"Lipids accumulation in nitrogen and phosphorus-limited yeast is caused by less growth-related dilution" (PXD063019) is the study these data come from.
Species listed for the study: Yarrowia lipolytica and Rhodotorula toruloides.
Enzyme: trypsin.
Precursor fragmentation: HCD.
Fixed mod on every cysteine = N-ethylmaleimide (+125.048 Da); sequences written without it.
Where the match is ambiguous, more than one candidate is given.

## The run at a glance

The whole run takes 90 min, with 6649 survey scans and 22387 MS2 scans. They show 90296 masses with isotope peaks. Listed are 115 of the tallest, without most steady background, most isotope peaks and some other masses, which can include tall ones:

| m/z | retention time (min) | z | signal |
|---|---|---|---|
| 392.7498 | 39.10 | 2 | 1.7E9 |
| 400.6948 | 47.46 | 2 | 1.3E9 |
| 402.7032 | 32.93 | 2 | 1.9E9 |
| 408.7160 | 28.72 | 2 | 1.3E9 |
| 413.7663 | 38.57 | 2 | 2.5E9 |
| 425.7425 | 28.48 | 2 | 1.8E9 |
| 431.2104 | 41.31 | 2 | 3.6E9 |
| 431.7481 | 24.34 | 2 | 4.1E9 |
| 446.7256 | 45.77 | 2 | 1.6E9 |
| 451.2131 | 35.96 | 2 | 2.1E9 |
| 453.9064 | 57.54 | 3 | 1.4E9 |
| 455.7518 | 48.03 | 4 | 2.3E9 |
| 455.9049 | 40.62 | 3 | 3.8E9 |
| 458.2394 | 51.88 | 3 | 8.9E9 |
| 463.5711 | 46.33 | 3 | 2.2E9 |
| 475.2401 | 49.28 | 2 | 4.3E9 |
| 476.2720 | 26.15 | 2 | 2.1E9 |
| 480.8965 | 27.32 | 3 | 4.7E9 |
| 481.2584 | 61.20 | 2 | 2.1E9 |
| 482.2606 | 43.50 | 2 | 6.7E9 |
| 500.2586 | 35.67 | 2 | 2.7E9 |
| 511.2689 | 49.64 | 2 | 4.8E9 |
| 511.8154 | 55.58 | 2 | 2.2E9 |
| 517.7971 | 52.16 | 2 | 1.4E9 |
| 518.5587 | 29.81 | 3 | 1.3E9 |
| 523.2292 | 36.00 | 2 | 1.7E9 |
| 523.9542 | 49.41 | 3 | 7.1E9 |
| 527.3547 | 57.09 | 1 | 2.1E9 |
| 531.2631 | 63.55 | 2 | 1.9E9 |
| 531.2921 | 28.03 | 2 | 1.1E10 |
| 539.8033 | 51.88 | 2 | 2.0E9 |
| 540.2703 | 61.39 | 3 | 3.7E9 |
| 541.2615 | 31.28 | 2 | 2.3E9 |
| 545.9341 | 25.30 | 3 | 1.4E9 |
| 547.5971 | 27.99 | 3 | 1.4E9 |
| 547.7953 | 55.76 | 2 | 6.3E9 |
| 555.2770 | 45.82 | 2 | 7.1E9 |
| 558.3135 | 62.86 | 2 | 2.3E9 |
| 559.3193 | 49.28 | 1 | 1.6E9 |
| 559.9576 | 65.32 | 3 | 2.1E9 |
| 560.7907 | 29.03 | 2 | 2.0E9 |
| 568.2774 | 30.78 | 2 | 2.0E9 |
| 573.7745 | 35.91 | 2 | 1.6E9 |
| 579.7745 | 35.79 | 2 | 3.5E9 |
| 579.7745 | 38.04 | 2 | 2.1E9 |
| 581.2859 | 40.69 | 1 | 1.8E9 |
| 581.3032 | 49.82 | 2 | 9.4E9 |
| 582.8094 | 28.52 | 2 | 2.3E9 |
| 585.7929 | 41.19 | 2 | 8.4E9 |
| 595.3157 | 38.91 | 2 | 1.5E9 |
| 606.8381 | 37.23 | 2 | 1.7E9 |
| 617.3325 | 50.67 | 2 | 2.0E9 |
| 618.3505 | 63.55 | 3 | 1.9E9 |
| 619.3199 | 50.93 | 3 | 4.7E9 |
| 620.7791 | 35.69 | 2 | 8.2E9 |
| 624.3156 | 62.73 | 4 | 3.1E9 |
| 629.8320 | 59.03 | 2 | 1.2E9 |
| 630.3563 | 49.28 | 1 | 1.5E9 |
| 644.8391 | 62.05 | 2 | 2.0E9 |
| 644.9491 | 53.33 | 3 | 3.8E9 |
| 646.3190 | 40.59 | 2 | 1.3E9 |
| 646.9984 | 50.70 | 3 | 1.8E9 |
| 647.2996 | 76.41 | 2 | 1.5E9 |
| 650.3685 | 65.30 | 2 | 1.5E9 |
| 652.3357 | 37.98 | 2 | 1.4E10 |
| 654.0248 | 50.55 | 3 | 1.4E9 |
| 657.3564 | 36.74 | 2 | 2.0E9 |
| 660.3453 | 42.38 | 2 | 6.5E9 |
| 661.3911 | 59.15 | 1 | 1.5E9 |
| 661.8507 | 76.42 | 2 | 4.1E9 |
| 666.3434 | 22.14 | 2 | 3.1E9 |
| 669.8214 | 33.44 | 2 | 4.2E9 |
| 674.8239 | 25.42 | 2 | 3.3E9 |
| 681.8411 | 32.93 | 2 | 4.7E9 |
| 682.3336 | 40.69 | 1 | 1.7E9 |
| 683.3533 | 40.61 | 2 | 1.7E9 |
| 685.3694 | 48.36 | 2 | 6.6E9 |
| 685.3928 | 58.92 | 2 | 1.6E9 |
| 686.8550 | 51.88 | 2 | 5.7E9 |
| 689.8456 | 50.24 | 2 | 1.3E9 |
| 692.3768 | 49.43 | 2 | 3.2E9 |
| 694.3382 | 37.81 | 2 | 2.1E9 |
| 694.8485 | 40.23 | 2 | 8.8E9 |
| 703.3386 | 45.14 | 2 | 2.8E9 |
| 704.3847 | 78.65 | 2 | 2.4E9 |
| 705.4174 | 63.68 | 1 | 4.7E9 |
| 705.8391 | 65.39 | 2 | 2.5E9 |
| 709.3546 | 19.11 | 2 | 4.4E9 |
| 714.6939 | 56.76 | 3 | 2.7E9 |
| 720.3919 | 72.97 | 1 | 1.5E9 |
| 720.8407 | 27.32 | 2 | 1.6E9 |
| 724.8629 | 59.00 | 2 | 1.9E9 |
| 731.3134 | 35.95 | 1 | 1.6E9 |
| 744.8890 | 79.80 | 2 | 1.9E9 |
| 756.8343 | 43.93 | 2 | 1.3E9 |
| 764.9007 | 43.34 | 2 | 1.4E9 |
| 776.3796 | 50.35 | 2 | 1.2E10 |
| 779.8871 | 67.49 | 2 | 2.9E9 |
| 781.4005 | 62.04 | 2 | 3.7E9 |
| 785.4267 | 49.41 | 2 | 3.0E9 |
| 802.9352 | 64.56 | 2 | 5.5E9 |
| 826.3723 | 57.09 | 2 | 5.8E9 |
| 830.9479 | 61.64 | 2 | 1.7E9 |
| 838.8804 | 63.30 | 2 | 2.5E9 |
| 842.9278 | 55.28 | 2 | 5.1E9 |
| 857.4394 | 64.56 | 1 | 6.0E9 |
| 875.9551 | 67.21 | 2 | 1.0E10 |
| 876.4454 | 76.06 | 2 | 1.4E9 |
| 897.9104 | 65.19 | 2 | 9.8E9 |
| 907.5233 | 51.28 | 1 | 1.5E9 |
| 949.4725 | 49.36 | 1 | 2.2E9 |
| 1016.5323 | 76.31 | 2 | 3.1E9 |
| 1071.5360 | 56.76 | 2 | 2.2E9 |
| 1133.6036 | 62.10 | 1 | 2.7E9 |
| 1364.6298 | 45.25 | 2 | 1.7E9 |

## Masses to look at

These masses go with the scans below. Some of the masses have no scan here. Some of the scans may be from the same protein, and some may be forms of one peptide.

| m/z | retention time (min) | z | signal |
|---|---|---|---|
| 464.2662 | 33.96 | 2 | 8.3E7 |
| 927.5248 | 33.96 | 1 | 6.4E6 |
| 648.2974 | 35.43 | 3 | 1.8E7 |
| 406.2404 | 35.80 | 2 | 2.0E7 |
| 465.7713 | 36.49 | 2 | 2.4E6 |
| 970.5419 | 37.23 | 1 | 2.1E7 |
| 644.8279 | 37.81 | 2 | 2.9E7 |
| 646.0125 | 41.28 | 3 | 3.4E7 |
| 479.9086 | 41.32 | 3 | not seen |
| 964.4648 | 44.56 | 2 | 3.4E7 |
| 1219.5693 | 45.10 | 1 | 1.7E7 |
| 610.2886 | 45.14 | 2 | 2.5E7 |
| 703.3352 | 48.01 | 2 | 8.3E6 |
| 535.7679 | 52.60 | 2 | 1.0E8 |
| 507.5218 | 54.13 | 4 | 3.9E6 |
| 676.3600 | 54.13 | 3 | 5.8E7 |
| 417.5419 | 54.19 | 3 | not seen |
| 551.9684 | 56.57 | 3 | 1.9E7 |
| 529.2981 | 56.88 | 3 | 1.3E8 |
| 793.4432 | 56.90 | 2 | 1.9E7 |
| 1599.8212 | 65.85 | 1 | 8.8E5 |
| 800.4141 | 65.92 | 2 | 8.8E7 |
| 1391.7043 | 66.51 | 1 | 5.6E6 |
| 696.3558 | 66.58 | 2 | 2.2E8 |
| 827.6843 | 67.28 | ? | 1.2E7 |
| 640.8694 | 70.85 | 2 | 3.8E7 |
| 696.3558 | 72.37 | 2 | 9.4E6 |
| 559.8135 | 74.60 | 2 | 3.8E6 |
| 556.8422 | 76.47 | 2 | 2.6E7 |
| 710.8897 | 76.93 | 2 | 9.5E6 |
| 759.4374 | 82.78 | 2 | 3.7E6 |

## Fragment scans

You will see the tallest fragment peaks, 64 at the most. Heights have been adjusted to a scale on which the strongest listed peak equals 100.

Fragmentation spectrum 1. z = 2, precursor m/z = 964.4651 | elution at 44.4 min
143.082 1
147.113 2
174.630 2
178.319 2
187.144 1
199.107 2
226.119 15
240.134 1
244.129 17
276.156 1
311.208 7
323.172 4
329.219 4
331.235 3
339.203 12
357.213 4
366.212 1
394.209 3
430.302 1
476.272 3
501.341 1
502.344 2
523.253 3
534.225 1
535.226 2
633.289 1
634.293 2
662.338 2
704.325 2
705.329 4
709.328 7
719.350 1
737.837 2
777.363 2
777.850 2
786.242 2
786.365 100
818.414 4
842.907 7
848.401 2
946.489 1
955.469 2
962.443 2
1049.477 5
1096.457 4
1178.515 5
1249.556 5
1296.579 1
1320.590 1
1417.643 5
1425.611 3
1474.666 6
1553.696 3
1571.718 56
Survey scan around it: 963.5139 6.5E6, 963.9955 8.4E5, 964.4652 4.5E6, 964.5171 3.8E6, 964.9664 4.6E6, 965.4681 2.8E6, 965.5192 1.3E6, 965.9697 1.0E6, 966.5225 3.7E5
Candidate sequences:
* AATIPGPAAESNGEADSLEK (confidence 0.99)
Peak assignments: 143.082 -> b2, 147.113 -> y1, 226.119 -> b3-H2O, 240.134 -> int(PAA), 244.129 -> b3, 276.156 -> y2, 323.172 -> int(PGPA), 329.219 -> a4, 339.203 -> b4-H2O, 357.213 -> b4, 394.209 -> int(PGPAA), 476.272 -> y4, 523.253 -> int(PGPAAE), 662.338 -> y6, 709.328 -> y14 2+, 737.837 -> y15 2+, 777.363 -> y16-H2O 2+, 777.850 -> y16-NH3 2+, 786.365 -> y16 2+, 842.907 -> y17 2+, 848.401 -> y8, 955.469 -> prec-H2O 2+, 962.443 -> y9, 1049.477 -> y10, 1178.515 -> y11, 1249.556 -> y12, 1320.590 -> y13, 1417.643 -> y14, 1474.666 -> y15, 1553.696 -> y16-H2O, 1571.718 -> y16

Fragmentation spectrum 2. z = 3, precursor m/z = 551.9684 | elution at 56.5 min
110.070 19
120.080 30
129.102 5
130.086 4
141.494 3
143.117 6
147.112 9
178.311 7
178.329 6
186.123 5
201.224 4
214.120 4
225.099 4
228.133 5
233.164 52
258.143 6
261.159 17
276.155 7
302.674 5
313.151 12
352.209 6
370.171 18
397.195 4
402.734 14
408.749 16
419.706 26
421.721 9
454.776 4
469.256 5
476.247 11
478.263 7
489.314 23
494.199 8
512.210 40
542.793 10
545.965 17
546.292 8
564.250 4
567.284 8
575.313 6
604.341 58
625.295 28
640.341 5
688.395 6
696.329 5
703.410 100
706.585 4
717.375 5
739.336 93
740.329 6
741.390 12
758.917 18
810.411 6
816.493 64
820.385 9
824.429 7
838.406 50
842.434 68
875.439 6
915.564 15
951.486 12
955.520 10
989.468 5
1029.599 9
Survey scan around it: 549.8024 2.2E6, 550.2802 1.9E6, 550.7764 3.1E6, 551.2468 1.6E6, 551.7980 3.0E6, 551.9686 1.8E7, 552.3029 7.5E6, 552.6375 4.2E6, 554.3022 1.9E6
Candidate sequences:
* HSESAINVLVDSVRK (confidence 0.99)
Peak assignments: 110.070 -> Imm-H, 129.102 -> y1-H2O, 130.086 -> y1-NH3, 147.112 -> y1, 186.123 -> int(NV-CO), 214.120 -> int(NV), 225.099 -> b2, 228.133 -> int(IN), 302.674 -> y5 2+, 313.151 -> b6 2+, 352.209 -> y6 2+, 370.171 -> b7 2+, 408.749 -> y7 2+, 419.706 -> b8 2+, 476.247 -> b9 2+, 489.314 -> y4, 494.199 -> b5-H2O, 512.210 -> b5, 545.965 -> prec-H2O 3+, 546.292 -> prec-NH3 3+, 604.341 -> y5, 625.295 -> b6, 703.410 -> y6, 739.336 -> b7, 758.917 -> y14 2+, 810.411 -> a8, 816.493 -> y7, 838.406 -> b8, 915.564 -> y8, 951.486 -> b9, 1029.599 -> y9

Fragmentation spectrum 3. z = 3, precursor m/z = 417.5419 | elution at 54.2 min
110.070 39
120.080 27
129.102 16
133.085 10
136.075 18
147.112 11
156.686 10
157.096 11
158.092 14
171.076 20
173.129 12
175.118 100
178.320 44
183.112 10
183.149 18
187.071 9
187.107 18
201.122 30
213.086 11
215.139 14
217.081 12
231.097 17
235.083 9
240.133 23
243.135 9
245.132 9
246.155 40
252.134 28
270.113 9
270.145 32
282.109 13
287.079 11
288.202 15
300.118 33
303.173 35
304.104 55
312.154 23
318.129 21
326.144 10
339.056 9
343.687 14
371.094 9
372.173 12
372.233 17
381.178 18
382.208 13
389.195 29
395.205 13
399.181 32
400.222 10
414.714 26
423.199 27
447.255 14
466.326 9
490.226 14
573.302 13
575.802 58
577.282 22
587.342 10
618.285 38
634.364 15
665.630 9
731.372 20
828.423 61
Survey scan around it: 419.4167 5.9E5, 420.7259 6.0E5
Candidate sequences:
* PSTHPLQEDAR (confidence 0.99)
Peak assignments: 110.070 -> Imm-H, 157.096 -> a2, 158.092 -> y1-NH3, 175.118 -> y1, 246.155 -> y2, 326.144 -> int(STH), 395.205 -> a4, 414.714 -> y7 2+, 423.199 -> b4, 490.226 -> y4, 577.282 -> y10 2+, 618.285 -> y5, 731.372 -> y6, 828.423 -> y7

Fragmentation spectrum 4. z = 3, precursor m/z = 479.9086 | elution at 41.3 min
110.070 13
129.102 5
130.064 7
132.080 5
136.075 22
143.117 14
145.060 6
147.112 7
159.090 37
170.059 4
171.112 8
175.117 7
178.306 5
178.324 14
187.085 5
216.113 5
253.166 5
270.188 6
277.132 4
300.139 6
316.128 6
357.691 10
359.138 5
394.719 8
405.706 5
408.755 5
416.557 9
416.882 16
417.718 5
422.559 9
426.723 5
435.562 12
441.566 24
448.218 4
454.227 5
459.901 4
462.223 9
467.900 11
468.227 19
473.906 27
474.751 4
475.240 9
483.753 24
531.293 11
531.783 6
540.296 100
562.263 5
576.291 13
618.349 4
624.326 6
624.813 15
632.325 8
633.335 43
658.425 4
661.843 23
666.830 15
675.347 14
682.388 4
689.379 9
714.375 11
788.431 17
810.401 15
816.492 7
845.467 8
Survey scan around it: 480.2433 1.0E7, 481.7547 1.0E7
Candidate sequences:
* DGWIRPHTNWR (confidence 0.99)
Peak assignments: 110.070 -> Imm-H, 145.060 -> a2, 159.090 -> Imm-W, 175.117 -> y1, 359.138 -> b3, 405.706 -> y6 2+, 422.559 -> y9 3+, 441.566 -> y10 3+, 473.906 -> prec-H2O 3+, 474.751 -> y7-H2O 2+, 475.240 -> y3, 483.753 -> y7 2+, 531.293 -> y8-H2O 2+, 531.783 -> y8-NH3 2+, 540.296 -> y8 2+, 576.291 -> y4, 624.326 -> y9-H2O 2+, 624.813 -> y9-NH3 2+, 633.335 -> y9 2+, 661.843 -> y10 2+, 810.401 -> y6

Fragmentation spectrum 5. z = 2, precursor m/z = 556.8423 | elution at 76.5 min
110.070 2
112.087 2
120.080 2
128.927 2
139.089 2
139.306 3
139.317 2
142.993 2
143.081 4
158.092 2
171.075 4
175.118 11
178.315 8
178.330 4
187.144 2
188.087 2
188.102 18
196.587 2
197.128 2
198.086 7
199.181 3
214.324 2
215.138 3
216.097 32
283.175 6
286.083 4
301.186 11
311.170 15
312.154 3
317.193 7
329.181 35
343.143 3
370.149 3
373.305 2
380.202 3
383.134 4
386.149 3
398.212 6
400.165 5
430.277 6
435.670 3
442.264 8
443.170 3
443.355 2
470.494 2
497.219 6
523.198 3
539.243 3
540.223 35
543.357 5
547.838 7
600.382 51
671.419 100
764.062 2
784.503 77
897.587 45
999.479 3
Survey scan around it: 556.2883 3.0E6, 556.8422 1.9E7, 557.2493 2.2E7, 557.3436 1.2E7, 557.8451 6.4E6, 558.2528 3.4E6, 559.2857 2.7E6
Candidate sequences:
* NTLIAGLLAAR (confidence 0.99)
Peak assignments: 112.087 -> Imm-R-NH3, 143.081 -> int(AA), 158.092 -> y1-NH3, 175.118 -> y1, 187.144 -> int(TL-CO), 188.102 -> a2, 197.128 -> int(TL-H2O), 198.086 -> b2-H2O, 215.138 -> int(TL), 216.097 -> b2, 301.186 -> a3, 311.170 -> b3-H2O, 312.154 -> b3-NH3, 317.193 -> y3, 329.181 -> b3, 430.277 -> y4, 442.264 -> b4, 543.357 -> y5, 547.838 -> prec-H2O 2+, 600.382 -> y6, 671.419 -> y7, 784.503 -> y8, 897.587 -> y9

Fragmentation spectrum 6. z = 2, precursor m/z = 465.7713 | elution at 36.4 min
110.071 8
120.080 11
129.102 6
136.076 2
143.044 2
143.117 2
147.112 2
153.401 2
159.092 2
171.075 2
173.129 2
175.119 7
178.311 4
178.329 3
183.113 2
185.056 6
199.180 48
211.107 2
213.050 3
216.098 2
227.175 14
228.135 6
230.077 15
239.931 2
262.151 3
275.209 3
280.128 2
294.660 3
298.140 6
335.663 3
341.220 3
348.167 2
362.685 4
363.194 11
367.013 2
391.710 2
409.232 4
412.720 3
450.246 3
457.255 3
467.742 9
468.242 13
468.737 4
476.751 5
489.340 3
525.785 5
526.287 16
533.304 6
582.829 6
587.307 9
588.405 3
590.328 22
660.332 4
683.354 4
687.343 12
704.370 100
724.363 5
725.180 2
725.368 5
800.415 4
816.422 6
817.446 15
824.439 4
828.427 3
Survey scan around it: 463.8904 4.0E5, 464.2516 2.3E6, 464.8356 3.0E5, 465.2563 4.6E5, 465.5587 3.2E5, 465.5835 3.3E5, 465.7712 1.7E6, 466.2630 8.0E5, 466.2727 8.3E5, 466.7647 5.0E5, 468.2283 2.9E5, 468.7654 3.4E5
Candidate sequences:
* LLNGGLTSR (confidence 0.99)
Peak assignments: 175.119 -> y1, 199.180 -> a2, 227.175 -> b2, 228.135 -> int(LN), 262.151 -> y2, 341.220 -> b3, 363.194 -> y3, 409.232 -> y8 2+, 457.255 -> prec-NH3 2+, 533.304 -> y5, 590.328 -> y6, 687.343 -> y7-NH3, 704.370 -> y7, 800.415 -> y8-NH3, 817.446 -> y8

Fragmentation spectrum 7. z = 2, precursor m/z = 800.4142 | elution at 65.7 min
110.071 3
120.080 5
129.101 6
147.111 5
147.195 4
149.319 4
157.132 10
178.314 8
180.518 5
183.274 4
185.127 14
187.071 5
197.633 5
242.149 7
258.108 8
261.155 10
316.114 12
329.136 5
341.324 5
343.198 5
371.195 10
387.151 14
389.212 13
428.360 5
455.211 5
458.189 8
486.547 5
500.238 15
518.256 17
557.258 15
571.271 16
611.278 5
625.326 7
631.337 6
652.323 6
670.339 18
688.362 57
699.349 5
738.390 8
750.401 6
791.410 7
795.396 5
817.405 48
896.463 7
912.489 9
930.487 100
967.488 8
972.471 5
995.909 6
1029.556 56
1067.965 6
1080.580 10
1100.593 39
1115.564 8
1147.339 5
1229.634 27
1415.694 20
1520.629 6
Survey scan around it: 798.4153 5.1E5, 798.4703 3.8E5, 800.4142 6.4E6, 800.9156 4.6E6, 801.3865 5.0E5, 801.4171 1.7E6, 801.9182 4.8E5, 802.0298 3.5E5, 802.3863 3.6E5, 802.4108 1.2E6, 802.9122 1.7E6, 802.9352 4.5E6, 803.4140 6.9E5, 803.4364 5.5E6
Candidate sequences:
* LAGEEAVLEGLEQGGK (confidence 0.99)
Peak assignments: 129.101 -> y1-H2O, 147.111 -> y1, 157.132 -> a2, 185.127 -> b2, 187.071 -> int(GE), 242.149 -> b3, 258.108 -> int(EQ), 261.155 -> y3, 316.114 -> int(GEE), 343.198 -> a4, 371.195 -> b4, 387.151 -> int(AGEE), 389.212 -> y4, 500.238 -> b5, 518.256 -> y5, 571.271 -> b6, 631.337 -> y6, 652.323 -> b7-H2O, 670.339 -> b7, 688.362 -> y7, 699.349 -> y14-H2O 2+, 791.410 -> prec-H2O 2+, 817.405 -> y8, 930.487 -> y9, 1029.556 -> y10, 1100.593 -> y11, 1229.634 -> y12, 1415.694 -> y14

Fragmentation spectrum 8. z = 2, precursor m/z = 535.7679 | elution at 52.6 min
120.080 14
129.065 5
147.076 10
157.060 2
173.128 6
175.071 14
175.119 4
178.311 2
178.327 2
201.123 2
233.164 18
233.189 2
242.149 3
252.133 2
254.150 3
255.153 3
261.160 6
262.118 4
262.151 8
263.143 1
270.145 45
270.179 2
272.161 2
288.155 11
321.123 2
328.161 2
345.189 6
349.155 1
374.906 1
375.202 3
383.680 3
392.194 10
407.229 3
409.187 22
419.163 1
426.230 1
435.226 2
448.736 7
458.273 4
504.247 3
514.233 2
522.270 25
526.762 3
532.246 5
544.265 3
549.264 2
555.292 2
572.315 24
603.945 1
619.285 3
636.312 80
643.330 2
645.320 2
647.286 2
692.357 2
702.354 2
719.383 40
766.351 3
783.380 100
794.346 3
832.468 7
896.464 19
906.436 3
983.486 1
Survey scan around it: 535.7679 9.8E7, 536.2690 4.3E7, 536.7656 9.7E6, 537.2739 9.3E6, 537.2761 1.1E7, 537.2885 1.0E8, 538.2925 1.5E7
Candidate sequences:
* SSLFNIM[+15.9949]SR (confidence 0.99)
Peak assignments: 120.080 -> Imm-F, 147.076 -> a2, 157.060 -> b2-H2O, 173.128 -> int(SL-CO), 175.071 -> b2, 175.119 -> y1, 201.123 -> int(SL), 233.164 -> int(LF-CO), 261.160 -> int(LF), 262.118 -> int(FN), 262.151 -> y2, 270.145 -> b3-H2O, 288.155 -> b3, 345.189 -> y3-CH4SO, 375.202 -> int(LFN), 383.680 -> y6-NH3 2+, 392.194 -> y6 2+, 407.229 -> a4, 409.187 -> y3, 435.226 -> b4, 448.736 -> y7 2+, 458.273 -> y4-CH4SO, 522.270 -> y4, 526.762 -> prec-H2O 2+, 549.264 -> b5, 572.315 -> y5-CH4SO, 619.285 -> y5-NH3, 636.312 -> y5, 645.320 -> b6-NH3, 719.383 -> y6-CH4SO, 766.351 -> y6-NH3, 783.380 -> y6, 832.468 -> y7-CH4SO, 896.464 -> y7

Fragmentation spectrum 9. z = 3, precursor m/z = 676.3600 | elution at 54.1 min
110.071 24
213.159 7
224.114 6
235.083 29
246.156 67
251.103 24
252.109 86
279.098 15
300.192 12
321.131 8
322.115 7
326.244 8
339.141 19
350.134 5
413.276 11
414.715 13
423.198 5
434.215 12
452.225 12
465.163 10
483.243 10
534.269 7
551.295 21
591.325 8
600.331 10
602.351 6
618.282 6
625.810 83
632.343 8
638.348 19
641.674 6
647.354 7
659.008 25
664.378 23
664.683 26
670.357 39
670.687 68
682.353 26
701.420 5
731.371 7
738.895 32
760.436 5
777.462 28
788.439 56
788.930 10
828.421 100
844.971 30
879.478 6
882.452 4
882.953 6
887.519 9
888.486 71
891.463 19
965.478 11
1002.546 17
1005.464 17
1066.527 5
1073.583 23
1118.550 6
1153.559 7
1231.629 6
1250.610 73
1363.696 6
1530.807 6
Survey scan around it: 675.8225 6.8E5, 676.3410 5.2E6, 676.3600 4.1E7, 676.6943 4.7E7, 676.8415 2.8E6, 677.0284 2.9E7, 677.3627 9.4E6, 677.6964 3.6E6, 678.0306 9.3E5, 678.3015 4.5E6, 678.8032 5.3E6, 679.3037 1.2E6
Compared with scan 3, this peptide measures about 776.45 Da heavier. The peaks in common include scan 3's y2, y5, y6, y7 and y7 2+.
Candidate sequences:
* NHSLVLLPSTHPLQEDAR (confidence 0.99)
Peak assignments: 110.071 -> Imm-H, 213.159 -> int(LV), 224.114 -> a2, 235.083 -> b2-NH3, 246.156 -> y2, 252.109 -> b2, 300.192 -> int(SLV), 321.131 -> b3-H2O, 322.115 -> b3-NH3, 326.244 -> int(LVL), 339.141 -> b3, 413.276 -> int(SLVL), 414.715 -> y7 2+, 423.198 -> int(PSTH), 434.215 -> b4-H2O, 452.225 -> b4, 483.243 -> y8 2+, 534.269 -> b5-NH3, 551.295 -> b5, 591.325 -> b11-H2O 2+, 600.331 -> b11 2+, 618.282 -> y5, 625.810 -> y11 2+, 638.348 -> y17 3+, 647.354 -> b6-NH3, 664.378 -> b6, 670.357 -> prec-H2O 3+, 670.687 -> prec-NH3 3+, 682.353 -> y12 2+, 731.371 -> y6, 738.895 -> y13 2+, 760.436 -> b7-NH3, 777.462 -> b7, 828.421 -> y7, 844.971 -> y15 2+, 879.478 -> y16-H2O 2+, 882.452 -> b16-H2O 2+, 882.953 -> b16-NH3 2+, 888.486 -> y16 2+, 891.463 -> b16 2+, 965.478 -> y8, 1066.527 -> y9, 1153.559 -> y10, 1250.610 -> y11, 1363.696 -> y12
Looks chimeric with: DYADVSVAVSTPK (2+, m/z 676.34): 279.098 -> b2, 350.134 -> b3, 465.163 -> b4, 602.351 -> y6, 701.420 -> y7, 887.519 -> y9, 1002.546 -> y10, 1073.583 -> y11

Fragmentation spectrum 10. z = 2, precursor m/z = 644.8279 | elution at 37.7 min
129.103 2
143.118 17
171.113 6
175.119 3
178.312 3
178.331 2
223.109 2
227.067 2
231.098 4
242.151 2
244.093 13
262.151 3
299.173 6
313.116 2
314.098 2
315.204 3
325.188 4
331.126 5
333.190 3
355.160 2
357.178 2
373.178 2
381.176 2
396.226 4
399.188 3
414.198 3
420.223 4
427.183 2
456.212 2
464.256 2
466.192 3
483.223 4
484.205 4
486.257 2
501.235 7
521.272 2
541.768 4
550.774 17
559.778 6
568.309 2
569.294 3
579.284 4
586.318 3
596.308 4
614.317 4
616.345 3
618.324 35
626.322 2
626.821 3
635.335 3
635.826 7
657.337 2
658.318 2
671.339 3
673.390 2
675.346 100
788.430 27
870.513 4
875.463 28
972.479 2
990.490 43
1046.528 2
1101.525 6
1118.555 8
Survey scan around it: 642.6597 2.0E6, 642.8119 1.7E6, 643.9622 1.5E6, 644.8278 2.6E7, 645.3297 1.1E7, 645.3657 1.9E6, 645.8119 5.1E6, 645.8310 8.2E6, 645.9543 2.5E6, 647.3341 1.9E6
Candidate sequences:
* GLQDSLGPTSASR (confidence 0.99)
Peak assignments: 143.118 -> a2, 171.113 -> b2, 175.119 -> y1, 242.151 -> int(LQ), 244.093 -> int(QD), 262.151 -> y2, 299.173 -> b3, 313.116 -> int(QDS-H2O), 331.126 -> int(QDS), 333.190 -> y3, 357.178 -> int(LQD), 414.198 -> b4, 420.223 -> y4, 483.223 -> b5-H2O, 484.205 -> b5-NH3, 501.235 -> b5, 521.272 -> y5, 550.774 -> y11-H2O 2+, 559.778 -> y11 2+, 596.308 -> b6-H2O, 614.317 -> b6, 618.324 -> y6, 635.826 -> prec-H2O 2+, 657.337 -> y7-H2O, 658.318 -> y7-NH3, 671.339 -> b7, 675.346 -> y7, 788.430 -> y8, 875.463 -> y9, 972.479 -> y10-H2O, 990.490 -> y10, 1101.525 -> y11-NH3, 1118.555 -> y11

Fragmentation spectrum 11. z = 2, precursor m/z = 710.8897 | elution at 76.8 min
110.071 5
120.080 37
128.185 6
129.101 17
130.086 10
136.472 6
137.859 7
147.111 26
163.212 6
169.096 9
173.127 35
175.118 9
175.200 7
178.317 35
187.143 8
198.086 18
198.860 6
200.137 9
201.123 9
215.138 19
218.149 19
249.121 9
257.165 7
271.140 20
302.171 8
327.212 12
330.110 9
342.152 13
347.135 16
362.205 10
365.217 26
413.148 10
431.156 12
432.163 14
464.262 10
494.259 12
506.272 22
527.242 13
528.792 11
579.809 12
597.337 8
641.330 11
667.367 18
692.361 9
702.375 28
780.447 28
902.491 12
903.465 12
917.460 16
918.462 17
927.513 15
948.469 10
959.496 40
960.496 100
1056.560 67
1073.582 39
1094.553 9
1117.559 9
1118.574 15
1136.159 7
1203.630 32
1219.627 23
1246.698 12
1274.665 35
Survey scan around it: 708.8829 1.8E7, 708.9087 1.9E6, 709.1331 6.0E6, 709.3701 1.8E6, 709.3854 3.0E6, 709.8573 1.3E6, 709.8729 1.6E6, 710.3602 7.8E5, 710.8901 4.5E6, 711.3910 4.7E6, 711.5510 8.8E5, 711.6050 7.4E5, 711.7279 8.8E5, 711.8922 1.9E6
Candidate sequences:
* RAVPGWIFEFAK (confidence 0.99)
Peak assignments: 120.080 -> Imm-F, 129.101 -> y1-H2O, 130.086 -> y1-NH3, 147.111 -> y1, 200.137 -> y2-H2O, 201.123 -> y2-NH3, 218.149 -> y2, 327.212 -> b3, 365.217 -> y3, 464.262 -> b8 2+, 494.259 -> y4, 528.792 -> b9 2+, 641.330 -> y5, 667.367 -> b6, 702.375 -> prec-NH3 2+, 780.447 -> b7, 927.513 -> b8, 1056.560 -> b9, 1094.553 -> y9, 1203.630 -> b10, 1274.665 -> b11

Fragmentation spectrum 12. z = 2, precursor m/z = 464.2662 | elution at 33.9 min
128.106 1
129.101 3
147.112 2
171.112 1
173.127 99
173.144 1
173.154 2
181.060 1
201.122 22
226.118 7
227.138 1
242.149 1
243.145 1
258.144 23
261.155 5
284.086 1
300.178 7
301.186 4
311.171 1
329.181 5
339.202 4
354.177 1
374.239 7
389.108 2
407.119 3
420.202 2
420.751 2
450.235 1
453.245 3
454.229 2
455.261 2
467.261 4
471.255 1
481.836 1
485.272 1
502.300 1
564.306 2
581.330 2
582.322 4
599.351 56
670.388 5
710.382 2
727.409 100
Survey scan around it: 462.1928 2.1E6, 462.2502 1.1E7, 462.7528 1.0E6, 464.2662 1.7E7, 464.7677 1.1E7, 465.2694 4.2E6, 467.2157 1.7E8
Candidate sequences:
* SLGAPQLNK (confidence 0.99)
Peak assignments: 129.101 -> y1-H2O, 147.112 -> y1, 171.112 -> int(LG), 173.127 -> a2, 201.122 -> b2, 226.118 -> int(PQ), 242.149 -> int(QL), 243.145 -> y2-H2O, 258.144 -> b3, 261.155 -> y2, 300.178 -> y5 2+, 301.186 -> a4, 311.171 -> b4-H2O, 329.181 -> b4, 339.202 -> int(PQL), 354.177 -> int(GAPQ), 374.239 -> y3, 420.751 -> y8 2+, 453.245 -> int(PQLN), 455.261 -> prec-H2O 2+, 485.272 -> y4-NH3, 502.300 -> y4, 582.322 -> y5-NH3, 599.351 -> y5, 670.388 -> y6, 710.382 -> y7-NH3, 727.409 -> y7

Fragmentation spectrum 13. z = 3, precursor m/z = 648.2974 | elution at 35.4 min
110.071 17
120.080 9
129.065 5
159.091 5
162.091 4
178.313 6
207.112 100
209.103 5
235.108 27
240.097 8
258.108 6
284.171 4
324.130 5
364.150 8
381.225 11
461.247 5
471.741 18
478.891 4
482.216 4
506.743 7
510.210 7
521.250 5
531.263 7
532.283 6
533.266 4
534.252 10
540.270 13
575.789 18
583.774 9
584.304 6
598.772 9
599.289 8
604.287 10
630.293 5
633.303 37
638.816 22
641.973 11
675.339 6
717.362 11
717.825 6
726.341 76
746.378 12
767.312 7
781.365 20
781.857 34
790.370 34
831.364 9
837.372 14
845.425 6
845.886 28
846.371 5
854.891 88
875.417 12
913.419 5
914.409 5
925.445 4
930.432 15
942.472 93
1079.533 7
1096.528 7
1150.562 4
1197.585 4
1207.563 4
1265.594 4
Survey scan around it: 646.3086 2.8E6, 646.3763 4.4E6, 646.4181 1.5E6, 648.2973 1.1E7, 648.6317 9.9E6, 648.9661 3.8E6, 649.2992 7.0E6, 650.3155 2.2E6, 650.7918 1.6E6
Candidate sequences:
* SFEQWDAHPQGQAAQSR (confidence 0.99)
Peak assignments: 110.071 -> Imm-H, 120.080 -> Imm-F, 159.091 -> Imm-W, 207.112 -> a2, 209.103 -> int(AH), 235.108 -> b2, 240.097 -> int(EQ-H2O), 258.108 -> int(EQ), 324.130 -> int(DAH), 364.150 -> b3, 461.247 -> y4, 471.741 -> y9 2+, 510.210 -> int(WDAH), 531.263 -> y10-H2O 2+, 532.283 -> y5, 540.270 -> y10 2+, 575.789 -> y11 2+, 633.303 -> y12 2+, 717.362 -> y7, 717.825 -> y13-NH3 2+, 726.341 -> y13 2+, 781.365 -> y14-H2O 2+, 781.857 -> y14-NH3 2+, 790.370 -> y14 2+, 845.425 -> y8, 845.886 -> y15-H2O 2+, 846.371 -> y15-NH3 2+, 854.891 -> y15 2+, 925.445 -> y9-NH3, 942.472 -> y9, 1079.533 -> y10, 1150.562 -> y11, 1265.594 -> y12

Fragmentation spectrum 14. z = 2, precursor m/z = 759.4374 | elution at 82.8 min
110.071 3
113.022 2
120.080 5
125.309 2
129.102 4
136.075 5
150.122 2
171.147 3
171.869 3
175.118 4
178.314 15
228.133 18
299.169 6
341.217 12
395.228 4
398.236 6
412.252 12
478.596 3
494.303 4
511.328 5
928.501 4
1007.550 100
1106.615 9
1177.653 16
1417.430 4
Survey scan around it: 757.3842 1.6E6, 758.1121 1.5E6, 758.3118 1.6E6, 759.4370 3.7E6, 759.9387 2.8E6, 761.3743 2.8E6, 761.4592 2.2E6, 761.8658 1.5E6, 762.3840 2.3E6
Candidate sequences:
* LNIAVPAYLSTLSR (confidence 0.90)
Peak assignments: 136.075 -> Imm-Y, 175.118 -> y1, 228.133 -> b2, 299.169 -> int(NIA), 341.217 -> b3, 395.228 -> b4-NH3, 398.236 -> int(NIAV), 412.252 -> b4, 1007.550 -> y9, 1106.615 -> y10, 1177.653 -> y11

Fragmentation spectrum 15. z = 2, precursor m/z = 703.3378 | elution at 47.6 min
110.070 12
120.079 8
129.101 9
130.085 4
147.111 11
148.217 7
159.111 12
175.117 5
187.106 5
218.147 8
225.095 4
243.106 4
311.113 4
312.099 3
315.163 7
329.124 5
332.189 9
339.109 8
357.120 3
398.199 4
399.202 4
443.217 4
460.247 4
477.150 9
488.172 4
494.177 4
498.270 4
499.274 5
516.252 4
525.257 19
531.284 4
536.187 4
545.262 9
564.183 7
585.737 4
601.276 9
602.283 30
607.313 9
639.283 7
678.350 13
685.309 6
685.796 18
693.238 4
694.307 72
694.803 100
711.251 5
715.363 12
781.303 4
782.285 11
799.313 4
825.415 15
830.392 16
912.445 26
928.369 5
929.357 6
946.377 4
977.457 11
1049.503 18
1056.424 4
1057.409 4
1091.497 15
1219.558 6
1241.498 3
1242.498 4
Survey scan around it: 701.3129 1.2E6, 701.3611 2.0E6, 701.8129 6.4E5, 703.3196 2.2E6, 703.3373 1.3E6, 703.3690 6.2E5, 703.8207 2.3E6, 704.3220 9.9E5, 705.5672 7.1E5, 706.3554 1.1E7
Candidate sequences:
* SVQNFDIGGPSER (confidence 0.99)
Peak assignments: 120.079 -> Imm-F, 159.111 -> a2, 175.117 -> y1, 187.106 -> b2, 315.163 -> b3, 545.262 -> y5, 601.276 -> y11-H2O 2+, 602.283 -> y6, 715.363 -> y7, 830.392 -> y8, 977.457 -> y9, 1091.497 -> y10, 1219.558 -> y11

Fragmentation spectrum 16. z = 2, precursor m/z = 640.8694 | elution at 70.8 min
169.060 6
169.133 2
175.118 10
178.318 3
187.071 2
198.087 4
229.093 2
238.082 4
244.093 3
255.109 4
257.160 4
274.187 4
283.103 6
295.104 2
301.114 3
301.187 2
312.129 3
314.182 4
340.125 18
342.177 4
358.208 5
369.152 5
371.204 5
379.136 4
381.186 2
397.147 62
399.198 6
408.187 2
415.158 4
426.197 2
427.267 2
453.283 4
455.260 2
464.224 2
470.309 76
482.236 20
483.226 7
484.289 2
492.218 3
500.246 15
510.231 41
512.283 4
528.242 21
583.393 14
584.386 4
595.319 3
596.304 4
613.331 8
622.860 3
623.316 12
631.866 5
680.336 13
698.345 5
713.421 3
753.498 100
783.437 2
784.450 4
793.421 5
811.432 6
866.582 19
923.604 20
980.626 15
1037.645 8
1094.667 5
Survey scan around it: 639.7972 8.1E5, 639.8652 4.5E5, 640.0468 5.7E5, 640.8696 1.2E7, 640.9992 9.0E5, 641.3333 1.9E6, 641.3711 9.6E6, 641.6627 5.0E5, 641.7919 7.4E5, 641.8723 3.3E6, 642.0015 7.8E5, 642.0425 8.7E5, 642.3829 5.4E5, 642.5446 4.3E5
Candidate sequences:
* EGGGGGLIGLPVVR (confidence 0.99)
Peak assignments: 169.060 -> b2-H2O, 175.118 -> y1, 187.071 -> b2, 229.093 -> int(GGGG), 244.093 -> b3, 257.160 -> y2-NH3, 274.187 -> y2, 283.103 -> b4-H2O, 301.114 -> b4, 340.125 -> b5-H2O, 397.147 -> b6-H2O, 415.158 -> b6, 453.283 -> y4-NH3, 470.309 -> y4, 500.246 -> a7, 510.231 -> b7-H2O, 528.242 -> b7, 583.393 -> y5, 623.316 -> b8-H2O, 631.866 -> prec-H2O 2+, 680.336 -> b9-H2O, 698.345 -> b9, 753.498 -> y7, 783.437 -> a10, 793.421 -> b10-H2O, 811.432 -> b10, 866.582 -> y8, 923.604 -> y9, 980.626 -> y10, 1037.645 -> y11, 1094.667 -> y12

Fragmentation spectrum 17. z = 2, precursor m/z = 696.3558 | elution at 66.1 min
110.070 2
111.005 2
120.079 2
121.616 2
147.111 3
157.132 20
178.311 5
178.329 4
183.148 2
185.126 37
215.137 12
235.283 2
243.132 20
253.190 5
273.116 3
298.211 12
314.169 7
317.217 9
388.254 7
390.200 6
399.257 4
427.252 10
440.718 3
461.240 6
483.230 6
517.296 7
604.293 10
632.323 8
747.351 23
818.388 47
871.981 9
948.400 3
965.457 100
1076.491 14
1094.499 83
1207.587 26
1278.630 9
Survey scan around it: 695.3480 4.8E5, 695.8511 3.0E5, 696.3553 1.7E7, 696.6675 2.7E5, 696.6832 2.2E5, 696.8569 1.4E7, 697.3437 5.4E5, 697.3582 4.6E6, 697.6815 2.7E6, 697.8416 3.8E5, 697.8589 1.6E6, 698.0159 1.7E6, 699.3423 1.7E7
Candidate sequences:
* LAIEFADDEAGLK (confidence 0.99)
Peak assignments: 120.079 -> Imm-F, 147.111 -> y1, 157.132 -> a2, 185.126 -> b2, 215.137 -> int(IE-CO), 243.132 -> int(IE), 298.211 -> b3, 314.169 -> int(AIE), 317.217 -> y3, 388.254 -> y4, 390.200 -> int(IEF), 399.257 -> a4, 427.252 -> b4, 461.240 -> int(AIEF), 483.230 -> y9 2+, 517.296 -> y5, 604.293 -> y11 2+, 632.323 -> y6, 747.351 -> y7, 818.388 -> y8, 965.457 -> y9, 1076.491 -> y10-H2O, 1094.499 -> y10, 1207.587 -> y11, 1278.630 -> y12

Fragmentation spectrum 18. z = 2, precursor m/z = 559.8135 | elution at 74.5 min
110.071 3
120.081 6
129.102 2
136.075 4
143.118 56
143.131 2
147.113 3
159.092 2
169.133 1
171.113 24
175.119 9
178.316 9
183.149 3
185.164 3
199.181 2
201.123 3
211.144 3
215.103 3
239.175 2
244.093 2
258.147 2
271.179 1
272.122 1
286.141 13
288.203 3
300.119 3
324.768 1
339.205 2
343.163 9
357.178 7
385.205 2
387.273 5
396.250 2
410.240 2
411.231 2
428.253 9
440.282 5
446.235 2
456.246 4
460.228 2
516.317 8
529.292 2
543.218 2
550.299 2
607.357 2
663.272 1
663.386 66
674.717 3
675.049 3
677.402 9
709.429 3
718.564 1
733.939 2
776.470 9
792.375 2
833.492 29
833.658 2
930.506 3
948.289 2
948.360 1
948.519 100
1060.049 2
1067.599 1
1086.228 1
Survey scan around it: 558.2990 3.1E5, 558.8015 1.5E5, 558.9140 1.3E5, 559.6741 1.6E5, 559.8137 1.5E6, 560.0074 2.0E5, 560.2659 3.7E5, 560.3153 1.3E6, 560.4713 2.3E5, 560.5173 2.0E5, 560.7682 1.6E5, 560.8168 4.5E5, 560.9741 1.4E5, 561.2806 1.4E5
Candidate sequences:
* AVDGIFQ[+0.9840]VIR (confidence 0.99)
Peak assignments: 120.081 -> Imm-F, 143.118 -> a2, 171.113 -> b2, 175.119 -> y1, 215.103 -> int(VD), 258.147 -> a3, 271.179 -> y2-NH3, 286.141 -> b3, 288.203 -> y2, 343.163 -> b4, 387.273 -> y3, 428.253 -> a5, 456.246 -> b5, 516.317 -> y4, 663.386 -> y5, 776.470 -> y6, 833.492 -> y7, 930.506 -> y8-H2O, 948.519 -> y8

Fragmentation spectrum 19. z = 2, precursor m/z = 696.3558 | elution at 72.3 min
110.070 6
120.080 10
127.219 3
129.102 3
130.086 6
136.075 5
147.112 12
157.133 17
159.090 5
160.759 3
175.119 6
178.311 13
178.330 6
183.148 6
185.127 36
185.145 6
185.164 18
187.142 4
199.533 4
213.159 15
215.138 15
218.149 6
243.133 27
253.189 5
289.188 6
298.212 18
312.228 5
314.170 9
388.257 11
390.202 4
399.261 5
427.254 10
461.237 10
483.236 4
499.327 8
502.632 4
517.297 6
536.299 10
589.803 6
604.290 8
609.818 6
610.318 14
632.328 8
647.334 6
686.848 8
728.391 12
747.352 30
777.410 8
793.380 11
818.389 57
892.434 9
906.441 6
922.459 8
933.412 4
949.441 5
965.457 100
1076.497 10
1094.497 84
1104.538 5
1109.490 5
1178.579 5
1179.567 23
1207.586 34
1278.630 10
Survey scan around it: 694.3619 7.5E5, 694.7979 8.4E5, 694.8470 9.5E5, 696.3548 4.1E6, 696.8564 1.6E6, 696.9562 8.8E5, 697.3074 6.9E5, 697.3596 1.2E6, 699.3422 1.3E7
Same precursor as scan 17, but 6 min later. Recurring here: that scan's y7, y8, y9, y9 2+, y10, y11, y11 2+ and y12.
Candidate sequences:
* LAIEFADDEAGLK (confidence 0.99)
Peak assignments: 120.080 -> Imm-F, 129.102 -> y1-H2O, 130.086 -> y1-NH3, 147.112 -> y1, 157.133 -> a2, 185.127 -> b2, 215.138 -> int(IE-CO), 243.133 -> int(IE), 298.212 -> b3, 314.170 -> int(AIE), 388.257 -> y4, 390.202 -> int(IEF), 399.261 -> a4, 427.254 -> b4, 461.237 -> int(AIEF), 483.236 -> y9 2+, 517.297 -> y5, 604.290 -> y11 2+, 632.328 -> y6, 747.352 -> y7, 818.389 -> y8, 965.457 -> y9, 1076.497 -> y10-H2O, 1094.497 -> y10, 1207.586 -> y11, 1278.630 -> y12

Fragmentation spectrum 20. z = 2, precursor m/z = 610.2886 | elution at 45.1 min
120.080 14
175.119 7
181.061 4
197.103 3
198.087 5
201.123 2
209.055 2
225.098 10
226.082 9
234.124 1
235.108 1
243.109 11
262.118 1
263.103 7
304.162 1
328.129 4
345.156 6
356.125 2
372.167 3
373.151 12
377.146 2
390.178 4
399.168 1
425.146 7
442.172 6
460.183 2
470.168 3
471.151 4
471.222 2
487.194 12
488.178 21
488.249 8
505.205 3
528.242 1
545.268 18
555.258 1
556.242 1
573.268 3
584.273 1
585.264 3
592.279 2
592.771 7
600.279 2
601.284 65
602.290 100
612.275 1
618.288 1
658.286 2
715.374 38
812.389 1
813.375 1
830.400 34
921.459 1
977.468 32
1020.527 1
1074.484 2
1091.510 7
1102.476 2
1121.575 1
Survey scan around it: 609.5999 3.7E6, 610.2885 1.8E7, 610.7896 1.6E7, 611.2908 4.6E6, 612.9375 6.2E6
Compared with scan 15, the neutral mass is about 186.10 Da lighter. Shared peaks include that scan's y1, y5, y6, y7, y8, y9 and y10.
Candidate sequences:
* QNFDIGGPSER (confidence 0.99)
Peak assignments: 120.080 -> Imm-F, 175.119 -> y1, 225.098 -> b2-H2O, 226.082 -> b2-NH3, 234.124 -> int(NF-CO), 235.108 -> int(FD-CO), 243.109 -> b2, 262.118 -> int(NF), 263.103 -> int(FD), 304.162 -> y2, 372.167 -> b3-H2O, 373.151 -> b3-NH3, 377.146 -> int(NFD), 390.178 -> b3, 471.222 -> y4-NH3, 487.194 -> b4-H2O, 488.178 -> b4-NH3, 488.249 -> y4, 505.205 -> b4, 528.242 -> y5-NH3, 545.268 -> y5, 584.273 -> y6-H2O, 585.264 -> y6-NH3, 600.279 -> b5-H2O, 601.284 -> prec-H2O 2+, 602.290 -> y6, 618.288 -> b5, 658.286 -> b6-NH3, 715.374 -> y7, 812.389 -> y8-H2O, 813.375 -> y8-NH3, 830.400 -> y8, 977.468 -> y9, 1074.484 -> y10-NH3, 1091.510 -> y10

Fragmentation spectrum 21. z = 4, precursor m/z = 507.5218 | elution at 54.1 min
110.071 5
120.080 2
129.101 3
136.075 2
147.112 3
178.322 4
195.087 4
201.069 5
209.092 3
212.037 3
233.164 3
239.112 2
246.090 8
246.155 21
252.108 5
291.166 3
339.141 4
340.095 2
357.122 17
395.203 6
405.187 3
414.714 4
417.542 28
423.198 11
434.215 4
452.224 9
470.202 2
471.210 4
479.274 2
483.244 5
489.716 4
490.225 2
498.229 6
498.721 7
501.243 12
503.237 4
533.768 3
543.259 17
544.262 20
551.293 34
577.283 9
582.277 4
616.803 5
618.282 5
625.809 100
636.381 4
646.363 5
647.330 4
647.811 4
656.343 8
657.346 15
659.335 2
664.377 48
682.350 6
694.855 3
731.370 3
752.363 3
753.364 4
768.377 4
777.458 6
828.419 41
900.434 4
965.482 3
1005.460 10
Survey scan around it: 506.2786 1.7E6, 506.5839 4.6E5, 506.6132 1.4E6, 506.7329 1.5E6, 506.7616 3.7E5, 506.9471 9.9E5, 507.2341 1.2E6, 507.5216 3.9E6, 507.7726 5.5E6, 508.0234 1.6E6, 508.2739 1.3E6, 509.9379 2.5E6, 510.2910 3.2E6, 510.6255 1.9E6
The same neutral mass as scan 9, at another charge and at about the same time. Shared peaks include that scan's y5, y6, y7, y7 2+, y8, y8 2+, y11 2+ and y12 2+.
Candidate sequences:
* NHSLVLLPSTHPLQEDAR (confidence 0.99)
Peak assignments: 110.071 -> Imm-H, 239.112 -> int(TH), 246.155 -> y2, 252.108 -> b2, 339.141 -> b3, 414.714 -> y7 2+, 417.542 -> y11 3+, 423.198 -> int(PSTH), 434.215 -> b4-H2O, 452.224 -> b4, 483.244 -> y8 2+, 490.225 -> y4, 533.768 -> y9 2+, 551.293 -> b5, 577.283 -> y10 2+, 616.803 -> y11-H2O 2+, 618.282 -> y5, 625.809 -> y11 2+, 636.381 -> a6, 646.363 -> b6-H2O, 664.377 -> b6, 682.350 -> y12 2+, 731.370 -> y6, 777.458 -> b7, 828.419 -> y7, 965.482 -> y8

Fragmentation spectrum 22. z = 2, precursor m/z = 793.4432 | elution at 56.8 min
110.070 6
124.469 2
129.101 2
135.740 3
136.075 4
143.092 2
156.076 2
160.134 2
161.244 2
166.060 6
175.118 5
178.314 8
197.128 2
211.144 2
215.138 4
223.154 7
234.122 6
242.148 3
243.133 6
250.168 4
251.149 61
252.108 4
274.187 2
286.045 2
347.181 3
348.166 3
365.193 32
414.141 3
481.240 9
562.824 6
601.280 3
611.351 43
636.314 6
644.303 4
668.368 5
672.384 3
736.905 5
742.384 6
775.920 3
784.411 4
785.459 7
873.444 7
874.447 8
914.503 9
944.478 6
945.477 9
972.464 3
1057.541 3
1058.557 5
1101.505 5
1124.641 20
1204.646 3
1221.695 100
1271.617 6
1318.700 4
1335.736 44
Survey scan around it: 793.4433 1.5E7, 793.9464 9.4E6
Candidate sequences:
* LHNPPLELGNNLVR (confidence 0.99)
Peak assignments: 110.070 -> Imm-H, 175.118 -> y1, 211.144 -> int(PL), 215.138 -> int(LE-CO), 223.154 -> a2, 243.133 -> int(LE), 251.149 -> b2, 252.108 -> int(HN), 274.187 -> y2, 347.181 -> b3-H2O, 348.166 -> b3-NH3, 365.193 -> b3, 562.824 -> y10 2+, 611.351 -> y11 2+, 668.368 -> y12 2+, 672.384 -> b6, 736.905 -> y13 2+, 785.459 -> y7, 914.503 -> b8, 1124.641 -> y10, 1221.695 -> y11, 1318.700 -> y12-NH3, 1335.736 -> y12

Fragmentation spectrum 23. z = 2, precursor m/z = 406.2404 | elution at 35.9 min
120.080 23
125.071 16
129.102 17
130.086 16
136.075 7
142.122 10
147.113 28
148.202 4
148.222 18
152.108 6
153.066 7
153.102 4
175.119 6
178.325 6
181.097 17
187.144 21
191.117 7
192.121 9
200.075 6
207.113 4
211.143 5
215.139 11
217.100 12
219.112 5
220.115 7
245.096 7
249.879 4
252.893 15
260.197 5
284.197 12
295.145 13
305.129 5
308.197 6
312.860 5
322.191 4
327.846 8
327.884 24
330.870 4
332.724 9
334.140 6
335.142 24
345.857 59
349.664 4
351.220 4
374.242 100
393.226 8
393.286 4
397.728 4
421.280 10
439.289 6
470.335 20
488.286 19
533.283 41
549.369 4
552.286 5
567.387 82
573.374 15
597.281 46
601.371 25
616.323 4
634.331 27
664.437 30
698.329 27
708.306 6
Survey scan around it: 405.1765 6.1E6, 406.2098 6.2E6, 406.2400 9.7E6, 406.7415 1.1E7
Candidate sequences:
* M[+15.9949]PPPLIK (confidence 0.95)
Peak assignments: 129.102 -> y1-H2O, 130.086 -> y1-NH3, 147.113 -> y1, 181.097 -> b2-CH4SO, 217.100 -> a2, 245.096 -> b2, 260.197 -> y2, 284.197 -> y5 2+, 308.197 -> int(PPL), 332.724 -> y6 2+, 374.242 -> prec-CH4SO 2+, 397.728 -> prec-NH3 2+, 421.280 -> int(PPLI), 470.335 -> y4, 488.286 -> b5-CH4SO, 552.286 -> b5, 567.387 -> y5, 601.371 -> b6-CH4SO, 664.437 -> y6

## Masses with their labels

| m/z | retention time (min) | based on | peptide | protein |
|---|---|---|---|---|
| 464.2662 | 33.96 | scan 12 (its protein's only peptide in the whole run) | SLGAPQLNK | RHTO0S02e02454g1_1 (A0A061AMD5) (rests on one peptide) |
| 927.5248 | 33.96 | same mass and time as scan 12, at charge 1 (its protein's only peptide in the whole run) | SLGAPQLNK | RHTO0S02e02454g1_1 (A0A061AMD5) (rests on one peptide) |
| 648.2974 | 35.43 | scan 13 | SFEQWDAHPQGQAAQSR | CoA-transferase family III domain-containing protein (A0A0K3C9I9) |
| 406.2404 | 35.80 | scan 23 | M[+15.9949]PPPLIK | fumarate hydratase (A0A0K3CHZ0) |
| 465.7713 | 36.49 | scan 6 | LLNGGLTSR | histone deacetylase (A0A061ARW6) |
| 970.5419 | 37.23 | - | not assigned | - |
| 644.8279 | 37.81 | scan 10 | GLQDSLGPTSASR | protein O-GlcNAc transferase (A0A0K3CHU9) |
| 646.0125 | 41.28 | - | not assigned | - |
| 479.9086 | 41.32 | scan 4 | DGWIRPHTNWR | CoA-transferase family III domain-containing protein (A0A0K3C9I9) |
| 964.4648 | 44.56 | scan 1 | AATIPGPAAESNGEADSLEK | BY PROTMAP: gi|472582362|gb|EMS20054.1| zip-like iron-zinc transporter [Rhodosporidium toruloides NP11] gi|647400266|emb|CDR45578.1| RHTO0S11e02168g1_1 [Rhodosporidium toruloides] (A0A0K3CEY7) |
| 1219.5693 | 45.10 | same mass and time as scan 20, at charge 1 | QNFDIGGPSER | fumarate hydratase (A0A0K3CHZ0) |
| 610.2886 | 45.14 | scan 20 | QNFDIGGPSER | fumarate hydratase (A0A0K3CHZ0) |
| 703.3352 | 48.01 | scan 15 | SVQNFDIGGPSER | fumarate hydratase (A0A0K3CHZ0) |
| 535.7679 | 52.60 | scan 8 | SSLFNIM[+15.9949]SR | Obg-like ATPase homolog (A0A0K3CMQ5) |
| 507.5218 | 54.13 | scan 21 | NHSLVLLPSTHPLQEDAR | histone deacetylase (A0A061ARW6) |
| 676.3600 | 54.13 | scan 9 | NHSLVLLPSTHPLQEDAR | histone deacetylase (A0A061ARW6) |
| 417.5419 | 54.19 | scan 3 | PSTHPLQEDAR | histone deacetylase (A0A061ARW6) |
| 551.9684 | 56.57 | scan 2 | HSESAINVLVDSVRK | BY PROTMAP: gi|472584877|gb|EMS22452.1| dTDP-4-dehydrorhamnose reductase [Rhodosporidium toruloides NP11] gi|647400988|emb|CDR46904.1| RHTO0S13e03136g1_1 [Rhodosporidium toruloides] (A0A0K3CSJ7) |
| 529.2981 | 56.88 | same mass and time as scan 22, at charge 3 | LHNPPLELGNNLVR | BY PROTMAP: gi|472584877|gb|EMS22452.1| dTDP-4-dehydrorhamnose reductase [Rhodosporidium toruloides NP11] gi|647400988|emb|CDR46904.1| RHTO0S13e03136g1_1 [Rhodosporidium toruloides] (A0A0K3CSJ7) |
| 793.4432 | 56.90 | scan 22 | LHNPPLELGNNLVR | BY PROTMAP: gi|472584877|gb|EMS22452.1| dTDP-4-dehydrorhamnose reductase [Rhodosporidium toruloides NP11] gi|647400988|emb|CDR46904.1| RHTO0S13e03136g1_1 [Rhodosporidium toruloides] (A0A0K3CSJ7) |
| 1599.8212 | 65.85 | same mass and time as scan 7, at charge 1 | LAGEEAVLEGLEQGGK | BY PROTMAP: gi|472584877|gb|EMS22452.1| dTDP-4-dehydrorhamnose reductase [Rhodosporidium toruloides NP11] gi|647400988|emb|CDR46904.1| RHTO0S13e03136g1_1 [Rhodosporidium toruloides] (A0A0K3CSJ7) |
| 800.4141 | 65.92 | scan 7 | LAGEEAVLEGLEQGGK | BY PROTMAP: gi|472584877|gb|EMS22452.1| dTDP-4-dehydrorhamnose reductase [Rhodosporidium toruloides NP11] gi|647400988|emb|CDR46904.1| RHTO0S13e03136g1_1 [Rhodosporidium toruloides] (A0A0K3CSJ7) |
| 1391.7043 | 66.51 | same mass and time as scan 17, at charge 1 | LAIEFADDEAGLK | Obg-like ATPase homolog (A0A0K3CMQ5) |
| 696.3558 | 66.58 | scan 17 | LAIEFADDEAGLK | Obg-like ATPase homolog (A0A0K3CMQ5) |
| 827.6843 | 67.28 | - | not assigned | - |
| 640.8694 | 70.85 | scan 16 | EGGGGGLIGLPVVR | protein O-GlcNAc transferase (A0A0K3CHU9) |
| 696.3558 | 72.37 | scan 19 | LAIEFADDEAGLK | Obg-like ATPase homolog (A0A0K3CMQ5) |
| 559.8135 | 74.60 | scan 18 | AVDGIFQ[+0.9840]VIR | Obg-like ATPase homolog (A0A0K3CMQ5) |
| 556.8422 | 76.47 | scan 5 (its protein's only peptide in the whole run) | NTLIAGLLAAR | BY PROTMAP: gi|472582692|gb|EMS20370.1| pentatricopeptide repeat protein [Rhodosporidium toruloides NP11] gi|647398986|emb|CDR43350.1| RHTO0S08e00386g1_1 [Rhodosporidium toruloides] (A0A0K3CD92) (rests on one peptide) |
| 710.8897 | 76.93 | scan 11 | RAVPGWIFEFAK | BY PROTMAP: gi|472582362|gb|EMS20054.1| zip-like iron-zinc transporter [Rhodosporidium toruloides NP11] gi|647400266|emb|CDR45578.1| RHTO0S11e02168g1_1 [Rhodosporidium toruloides] (A0A0K3CEY7) |
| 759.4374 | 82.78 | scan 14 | LNIAVPAYLSTLSR | BY PROTMAP: gi|472584877|gb|EMS22452.1| dTDP-4-dehydrorhamnose reductase [Rhodosporidium toruloides NP11] gi|647400988|emb|CDR46904.1| RHTO0S13e03136g1_1 [Rhodosporidium toruloides] (A0A0K3CSJ7) |

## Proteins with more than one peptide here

- Scans 1 and 11: 2 peptides of BY PROTMAP: gi|472582362|gb|EMS20054.1| zip-like iron-zinc transporter [Rhodosporidium toruloides NP11] gi|647400266|emb|CDR45578.1| RHTO0S11e02168g1_1 [Rhodosporidium toruloides] (FGENESH: predicted gene_3.78, A0A0K3CEY7). These scans cover residues 57-68 and 165-184 of its 370 residues.
- Scans 2, 7, 14 and 22: 4 peptides of BY PROTMAP: gi|472584877|gb|EMS22452.1| dTDP-4-dehydrorhamnose reductase [Rhodosporidium toruloides NP11] gi|647400988|emb|CDR46904.1| RHTO0S13e03136g1_1 [Rhodosporidium toruloides] (FGENESH: predicted gene_18.22, A0A0K3CSJ7). These scans cover residues 84-97, 140-155, 171-185 and 248-261 of its 309 residues.
- Scans 3, 6, 9 and 21: 3 peptides of histone deacetylase (RHTO0S_04e11804g, A0A061ARW6). These scans cover residues 219-227 and 766-783 of its 881 residues.
- Scans 4 and 13: 2 peptides of CoA-transferase family III domain-containing protein (FGENESH: predicted gene_2.598, A0A0K3C9I9). These scans cover residues 108-118 and 167-183 of its 501 residues.
- Scans 8, 17, 18 and 19: 3 peptides of Obg-like ATPase homolog (FGENESH: predicted gene_8.157, A0A0K3CMQ5). These scans cover residues 34-42, 115-124 and 274-286 of its 395 residues.
- Scans 10 and 16: 2 peptides of protein O-GlcNAc transferase (FGENESH: predicted gene_9.446, A0A0K3CHU9). These scans cover residues 215-228 and 1117-1129 of its 2015 residues.
- Scans 15, 20 and 23: 3 peptides of fumarate hydratase (FGENESH: predicted gene_5.217, A0A0K3CHZ0). These scans cover residues 39-58 of its 477 residues.